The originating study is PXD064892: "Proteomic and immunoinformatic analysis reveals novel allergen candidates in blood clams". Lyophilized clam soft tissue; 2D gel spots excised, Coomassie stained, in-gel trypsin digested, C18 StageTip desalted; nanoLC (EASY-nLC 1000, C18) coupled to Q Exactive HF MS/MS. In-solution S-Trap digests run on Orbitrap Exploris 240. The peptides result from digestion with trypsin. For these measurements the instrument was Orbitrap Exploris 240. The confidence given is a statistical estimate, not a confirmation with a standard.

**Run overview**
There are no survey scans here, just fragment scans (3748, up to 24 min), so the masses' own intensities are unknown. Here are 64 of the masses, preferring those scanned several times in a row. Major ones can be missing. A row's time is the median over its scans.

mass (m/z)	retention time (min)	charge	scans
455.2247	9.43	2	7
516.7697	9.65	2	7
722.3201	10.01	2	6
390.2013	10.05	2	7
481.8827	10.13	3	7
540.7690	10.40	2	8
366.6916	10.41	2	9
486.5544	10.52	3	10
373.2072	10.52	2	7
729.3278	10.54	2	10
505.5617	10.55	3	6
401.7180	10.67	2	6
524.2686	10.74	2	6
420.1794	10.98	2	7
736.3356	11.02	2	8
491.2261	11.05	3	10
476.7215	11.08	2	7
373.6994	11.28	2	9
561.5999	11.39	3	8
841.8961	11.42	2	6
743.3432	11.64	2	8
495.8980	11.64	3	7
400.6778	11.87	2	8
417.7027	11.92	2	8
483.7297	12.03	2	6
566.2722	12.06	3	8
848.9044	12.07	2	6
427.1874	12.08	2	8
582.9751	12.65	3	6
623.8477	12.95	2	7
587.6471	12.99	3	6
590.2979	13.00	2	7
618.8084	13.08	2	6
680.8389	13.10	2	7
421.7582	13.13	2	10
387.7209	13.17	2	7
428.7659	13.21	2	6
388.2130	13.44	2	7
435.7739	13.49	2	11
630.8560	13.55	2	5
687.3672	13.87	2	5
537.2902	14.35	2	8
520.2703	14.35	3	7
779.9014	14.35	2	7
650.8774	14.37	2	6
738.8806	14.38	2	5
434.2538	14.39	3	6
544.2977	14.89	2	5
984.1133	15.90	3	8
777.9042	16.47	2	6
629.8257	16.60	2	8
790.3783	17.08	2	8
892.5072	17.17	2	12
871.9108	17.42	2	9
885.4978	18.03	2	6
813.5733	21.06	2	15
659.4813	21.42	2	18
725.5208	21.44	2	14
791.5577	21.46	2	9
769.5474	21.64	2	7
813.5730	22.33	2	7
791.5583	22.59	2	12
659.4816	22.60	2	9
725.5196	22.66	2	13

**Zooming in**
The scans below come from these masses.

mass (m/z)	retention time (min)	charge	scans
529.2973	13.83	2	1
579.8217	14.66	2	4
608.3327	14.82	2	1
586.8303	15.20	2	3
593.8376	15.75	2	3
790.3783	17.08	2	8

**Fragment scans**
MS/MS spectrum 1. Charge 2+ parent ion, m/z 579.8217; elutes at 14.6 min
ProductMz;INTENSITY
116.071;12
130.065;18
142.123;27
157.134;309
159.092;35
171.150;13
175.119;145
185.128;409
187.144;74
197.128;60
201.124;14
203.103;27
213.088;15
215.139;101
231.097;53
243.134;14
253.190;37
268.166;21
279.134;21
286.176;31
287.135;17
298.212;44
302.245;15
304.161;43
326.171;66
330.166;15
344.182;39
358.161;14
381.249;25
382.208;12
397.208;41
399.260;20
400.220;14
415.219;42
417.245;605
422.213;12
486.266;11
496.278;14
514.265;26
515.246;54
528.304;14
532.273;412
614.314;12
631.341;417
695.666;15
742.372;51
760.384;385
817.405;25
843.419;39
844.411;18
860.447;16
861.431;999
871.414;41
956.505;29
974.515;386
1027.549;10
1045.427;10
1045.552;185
Assigned peaks: 175.119 y1, 304.161 y2, 417.245 y3, 532.273 y4, 631.341 y5, 760.384 y6, 861.431 y7, 974.515 y8, 1045.552 y9, 185.128 b2, 298.212 b3, 399.260 b4, 528.304 b5, 287.135 y2-NH3, 400.220 y3-NH3, 514.265 y4-H2O, 515.246 y4-NH3, 614.314 y5-NH3, 742.372 y6-H2O, 843.419 y7-H2O, 844.411 y7-NH3, 422.213 y7-H2O^2, 956.505 y8-H2O, 1027.549 y9-H2O, 381.249 b4-H2O, 157.134 a2, 187.144 internal IT-CO, 197.128 internal IT-H2O, 203.103 internal TE-CO, 213.088 internal TE-H2O, 215.139 internal IT, 231.097 internal TE, 243.134 internal LE, 268.166 internal AIT-H2O, 286.176 internal AIT, 326.171 internal ITE-H2O, 330.166 internal TEV, 344.182 internal ITE, 358.161 internal DLE, 415.219 internal AITE
Plausible peptides: {"LAITEVDLER": "secure, 99%"}

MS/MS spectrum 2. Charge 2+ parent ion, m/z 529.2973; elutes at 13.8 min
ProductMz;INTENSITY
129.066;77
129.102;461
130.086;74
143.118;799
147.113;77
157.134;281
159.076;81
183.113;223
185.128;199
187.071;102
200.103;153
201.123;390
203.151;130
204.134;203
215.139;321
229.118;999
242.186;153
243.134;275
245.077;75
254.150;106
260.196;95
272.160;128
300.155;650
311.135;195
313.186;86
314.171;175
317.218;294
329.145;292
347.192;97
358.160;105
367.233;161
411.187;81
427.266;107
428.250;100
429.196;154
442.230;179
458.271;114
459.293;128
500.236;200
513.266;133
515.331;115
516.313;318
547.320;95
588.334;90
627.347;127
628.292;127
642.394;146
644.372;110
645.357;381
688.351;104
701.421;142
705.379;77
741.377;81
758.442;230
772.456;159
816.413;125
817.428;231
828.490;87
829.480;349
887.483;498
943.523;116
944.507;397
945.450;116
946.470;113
Assigned peaks: 147.113 y1, 260.196 y2, 516.313 y4, 645.357 y5, 758.442 y6, 829.480 y7, 944.507 y8, 229.118 b2, 300.155 b3, 129.102 y1-H2O, 130.086 y1-NH3, 242.186 y2-H2O, 627.347 y5-H2O, 201.123 a2, 272.160 a3, 314.171 internal ALE, 429.196 internal DALE, 442.230 internal ALEQ
Plausible peptides: {"IDALEQQLK": "secure, 99%"}

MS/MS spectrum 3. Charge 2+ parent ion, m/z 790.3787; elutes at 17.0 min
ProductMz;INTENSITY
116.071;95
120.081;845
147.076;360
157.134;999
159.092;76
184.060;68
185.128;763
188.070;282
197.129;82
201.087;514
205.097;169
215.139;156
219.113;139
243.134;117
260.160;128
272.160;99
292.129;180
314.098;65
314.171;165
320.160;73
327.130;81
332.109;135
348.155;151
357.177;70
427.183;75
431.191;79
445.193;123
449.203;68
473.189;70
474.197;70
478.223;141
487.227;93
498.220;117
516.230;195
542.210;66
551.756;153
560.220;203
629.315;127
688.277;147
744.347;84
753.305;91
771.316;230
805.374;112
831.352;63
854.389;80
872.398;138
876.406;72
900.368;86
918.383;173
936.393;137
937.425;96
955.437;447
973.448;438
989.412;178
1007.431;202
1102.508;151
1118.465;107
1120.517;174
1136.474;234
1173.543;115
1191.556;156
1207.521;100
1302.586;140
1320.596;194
Assigned peaks: 147.076 y2, 260.160 y3, 185.128 b2, 272.160 b3, 516.230 b5, 629.315 b6, 744.347 b7, 872.398 b8, 973.448 b9, 1120.517 b10, 1191.556 b11, 1320.596 b12, 498.220 b5-H2O, 854.389 b8-H2O, 955.437 b9-H2O, 1102.508 b10-H2O, 1173.543 b11-H2O, 1302.586 b12-H2O, 157.134 a2, 201.087 internal AE, 215.139 internal EL-CO, 219.113 internal FA, 243.134 internal EL, 314.098 internal SDE-H2O, 314.171 internal AEL, 320.160 internal TFA, 332.109 internal SDE, 348.155 internal FAE, 357.177 internal LDQ, 445.193 internal ISDE, 449.203 internal TFAE, 473.189 internal DELD, 120.081 immonium F
Plausible peptides: {"AISDELDQTFAELAG": "secure, 99%"}

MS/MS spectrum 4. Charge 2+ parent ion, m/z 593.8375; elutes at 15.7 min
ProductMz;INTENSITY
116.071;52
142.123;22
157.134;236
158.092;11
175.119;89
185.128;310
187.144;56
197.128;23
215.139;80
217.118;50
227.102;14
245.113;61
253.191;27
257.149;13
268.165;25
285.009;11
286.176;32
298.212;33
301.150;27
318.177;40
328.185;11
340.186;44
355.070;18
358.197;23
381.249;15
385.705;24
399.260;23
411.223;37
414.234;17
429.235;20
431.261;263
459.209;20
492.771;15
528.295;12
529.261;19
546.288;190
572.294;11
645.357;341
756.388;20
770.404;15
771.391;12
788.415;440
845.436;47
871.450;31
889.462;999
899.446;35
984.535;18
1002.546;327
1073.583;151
Relative to scan 1, this peptide measures about 28.03 Da heavier. Shared peaks include that scan's b2, b3, b4 and y1. Moved by the same mass: that scan's y6 to 788.415, y7 to 889.462, y8 to 1002.546, y9 to 1073.583.
Assigned peaks: 175.119 y1, 318.177 y2, 431.261 y3, 546.288 y4, 645.357 y5, 788.415 y6, 889.462 y7, 1002.546 y8, 1073.583 y9, 185.128 b2, 298.212 b3, 399.260 b4, 158.092 y1-NH3, 301.150 y2-NH3, 414.234 y3-NH3, 529.261 y4-NH3, 770.404 y6-H2O, 771.391 y6-NH3, 385.705 y6-H2O^2, 871.450 y7-H2O, 984.535 y8-H2O, 492.771 y8-H2O^2, 528.295 y9-H2O^2, 381.249 b4-H2O, 157.134 a2, 187.144 internal IT-CO, 197.128 internal IT-H2O, 215.139 internal IT, 217.118 internal TE[Methyl]-CO, 227.102 internal TE[Methyl]-H2O, 245.113 internal TE[Methyl], 257.149 internal LE[Methyl], 268.165 internal AIT-H2O, 286.176 internal AIT, 328.185 internal VDL, 340.186 internal ITE[Methyl]-H2O, 358.197 internal ITE[Methyl], 429.235 internal AITE[Methyl], 459.209 internal TE[Methyl]VD
Plausible peptides: {"LAITE[Methyl]VDLE[Methyl]R": "probable, 90%"}

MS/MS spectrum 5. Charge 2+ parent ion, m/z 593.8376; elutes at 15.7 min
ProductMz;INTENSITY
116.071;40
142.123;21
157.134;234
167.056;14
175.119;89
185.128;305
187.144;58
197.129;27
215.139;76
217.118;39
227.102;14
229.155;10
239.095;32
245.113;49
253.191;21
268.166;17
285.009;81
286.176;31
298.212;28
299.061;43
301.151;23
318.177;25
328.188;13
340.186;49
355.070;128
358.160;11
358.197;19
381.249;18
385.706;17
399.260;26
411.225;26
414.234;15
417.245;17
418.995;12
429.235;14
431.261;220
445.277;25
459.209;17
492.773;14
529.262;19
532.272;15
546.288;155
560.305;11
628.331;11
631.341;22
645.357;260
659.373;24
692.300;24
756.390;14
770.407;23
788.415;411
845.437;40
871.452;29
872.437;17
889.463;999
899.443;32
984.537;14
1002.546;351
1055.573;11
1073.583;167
The same precursor as scan 4 and at about the same time. The peaks in common include scan 4's y2, y3, y4, y5, y6, y7, y8 and y9.
Assigned peaks: 175.119 y1, 318.177 y2, 431.261 y3, 546.288 y4, 645.357 y5, 788.415 y6, 889.463 y7, 1002.546 y8, 1073.583 y9, 185.128 b2, 298.212 b3, 399.260 b4, 301.151 y2-NH3, 414.234 y3-NH3, 529.262 y4-NH3, 628.331 y5-NH3, 770.407 y6-H2O, 385.706 y6-H2O^2, 871.452 y7-H2O, 872.437 y7-NH3, 984.537 y8-H2O, 492.773 y8-H2O^2, 1055.573 y9-H2O, 381.249 b4-H2O, 157.134 a2, 187.144 internal IT-CO, 197.129 internal IT-H2O, 215.139 internal IT, 217.118 internal TE[Methyl]-CO, 227.102 internal TE[Methyl]-H2O, 245.113 internal TE[Methyl], 268.166 internal AIT-H2O, 286.176 internal AIT, 328.188 internal VDL, 340.186 internal ITE[Methyl]-H2O, 358.160 internal E[Methyl]VD, 358.197 internal ITE[Methyl], 429.235 internal AITE[Methyl], 459.209 internal TE[Methyl]VD
Plausible peptides: {"LAITE[Methyl]VDLE[Methyl]R": "probable, 90%"}

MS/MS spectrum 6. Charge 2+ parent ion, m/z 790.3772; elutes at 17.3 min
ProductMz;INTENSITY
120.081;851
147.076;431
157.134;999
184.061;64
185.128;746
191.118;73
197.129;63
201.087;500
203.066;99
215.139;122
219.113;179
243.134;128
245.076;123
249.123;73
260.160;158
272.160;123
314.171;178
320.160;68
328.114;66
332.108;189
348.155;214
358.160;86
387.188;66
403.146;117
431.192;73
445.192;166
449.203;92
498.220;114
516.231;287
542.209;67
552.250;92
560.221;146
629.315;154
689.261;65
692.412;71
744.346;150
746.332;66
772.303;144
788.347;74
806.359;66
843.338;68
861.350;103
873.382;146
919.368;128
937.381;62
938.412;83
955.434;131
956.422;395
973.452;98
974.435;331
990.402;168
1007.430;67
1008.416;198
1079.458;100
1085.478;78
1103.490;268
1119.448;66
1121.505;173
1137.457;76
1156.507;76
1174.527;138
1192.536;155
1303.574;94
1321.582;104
Same precursor as scan 3 and at about the same time. Shared peaks include that scan's b2, b3, b5, b6, b7, b9, y2 and y3.
Assigned peaks: 147.076 y2, 260.160 y3, 185.128 b2, 272.160 b3, 387.188 b4, 516.231 b5, 629.315 b6, 744.346 b7, 973.452 b9, 498.220 b5-H2O, 955.434 b9-H2O, 956.422 b9-NH3, 1103.490 b10-NH3, 1174.527 b11-NH3, 1303.574 b12-NH3, 157.134 a2, 191.118 internal FA-CO, 201.087 internal AE, 203.066 internal SD, 215.139 internal EL-CO, 219.113 internal FA, 243.134 internal EL, 245.076 internal DE, 249.123 internal TF, 314.171 internal AEL, 320.160 internal TFA, 332.108 internal SDE, 348.155 internal FAE, 358.160 internal DEL, 445.192 internal ISDE, 449.203 internal TFAE, 120.081 immonium F
Plausible peptides: {"AISDELDQTFAELAG": "secure, 99%"}

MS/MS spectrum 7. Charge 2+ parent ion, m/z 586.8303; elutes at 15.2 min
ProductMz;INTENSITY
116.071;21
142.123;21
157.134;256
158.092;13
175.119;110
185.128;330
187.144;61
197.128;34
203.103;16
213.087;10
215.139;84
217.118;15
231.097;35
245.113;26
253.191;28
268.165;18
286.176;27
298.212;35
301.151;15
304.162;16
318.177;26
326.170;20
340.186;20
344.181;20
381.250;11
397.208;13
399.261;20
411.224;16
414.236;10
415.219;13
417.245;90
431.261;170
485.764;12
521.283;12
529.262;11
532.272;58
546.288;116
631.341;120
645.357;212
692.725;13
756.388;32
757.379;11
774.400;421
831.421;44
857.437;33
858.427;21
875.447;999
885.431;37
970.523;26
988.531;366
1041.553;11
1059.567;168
Against scan 4, the neutral mass is about 14.01 Da lighter. Recurring here: that scan's b2, b3, b4, y1, y2, y3, y4 and y5. Moved by the same mass: scan 4's y6 to 774.400, y7 to 875.447, y8 to 988.531, y9 to 1059.567.
Assigned peaks: 175.119 y1, 318.177 y2, 431.261 y3, 546.288 y4, 645.357 y5, 774.400 y6, 875.447 y7, 988.531 y8, 1059.567 y9, 185.128 b2, 298.212 b3, 399.261 b4, 158.092 y1-NH3, 301.151 y2-NH3, 414.236 y3-NH3, 529.262 y4-NH3, 756.388 y6-H2O, 757.379 y6-NH3, 857.437 y7-H2O, 858.427 y7-NH3, 970.523 y8-H2O, 485.764 y8-H2O^2, 1041.553 y9-H2O, 521.283 y9-H2O^2, 381.250 b4-H2O, 157.134 a2, 187.144 internal IT-CO, 197.128 internal IT-H2O, 203.103 internal TE-CO, 213.087 internal TE-H2O, 215.139 internal IT, 231.097 internal TE, 268.165 internal AIT-H2O, 286.176 internal AIT, 326.170 internal ITE-H2O, 344.181 internal ITE, 415.219 internal AITE
Plausible peptides: {"LAITEVDLE[Methyl]R": "probable, 90%"}

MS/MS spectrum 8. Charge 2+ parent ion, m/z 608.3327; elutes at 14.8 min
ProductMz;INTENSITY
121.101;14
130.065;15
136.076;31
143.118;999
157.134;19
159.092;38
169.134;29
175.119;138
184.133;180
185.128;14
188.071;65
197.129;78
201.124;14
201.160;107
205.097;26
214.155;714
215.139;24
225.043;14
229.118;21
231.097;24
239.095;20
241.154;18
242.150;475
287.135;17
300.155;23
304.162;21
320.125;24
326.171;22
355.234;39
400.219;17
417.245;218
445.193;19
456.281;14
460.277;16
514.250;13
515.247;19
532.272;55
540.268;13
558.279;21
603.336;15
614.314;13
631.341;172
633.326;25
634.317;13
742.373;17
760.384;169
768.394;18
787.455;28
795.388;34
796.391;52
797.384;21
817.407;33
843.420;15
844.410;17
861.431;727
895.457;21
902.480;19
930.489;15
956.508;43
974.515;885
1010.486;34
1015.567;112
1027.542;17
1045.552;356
Relative to scan 1, this peptide measures about 57.02 Da heavier. Shared peaks include scan 1's y2, y3, y4, y5, y6, y7, y8 and y9. Shifted by that mass: scan 1's b2 to 242.150, b3 to 355.234, b4 to 456.281.
Assigned peaks: 175.119 y1, 304.162 y2, 417.245 y3, 532.272 y4, 631.341 y5, 760.384 y6, 861.431 y7, 974.515 y8, 1045.552 y9, 242.150 b2, 355.234 b3, 456.281 b4, 287.135 y2-NH3, 400.219 y3-NH3, 515.247 y4-NH3, 614.314 y5-NH3, 742.373 y6-H2O, 843.420 y7-H2O, 844.410 y7-NH3, 956.508 y8-H2O, 1027.542 y9-H2O, 143.118 a1, 214.155 a2, 157.134 internal AI-CO, 185.128 internal AI, 197.129 internal IT-H2O, 201.124 internal EV-CO, 215.139 internal IT, 229.118 internal EV, 231.097 internal TE, 445.193 internal TEVD
Plausible peptides: {"[Carbamidomethyl]-LAITEVDLER": "probable, 85%", "anything else": "outside chance, 15%"}

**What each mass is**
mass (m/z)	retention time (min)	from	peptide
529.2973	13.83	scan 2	IDALEQQLK
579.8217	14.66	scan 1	LAITEVDLER
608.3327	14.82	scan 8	[Carbamidomethyl]-LAITEVDLER
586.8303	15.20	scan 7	LAITEVDLE[Methyl]R
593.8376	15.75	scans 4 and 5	LAITE[Methyl]VDLE[Methyl]R
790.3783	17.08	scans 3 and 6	AISDELDQTFAELAG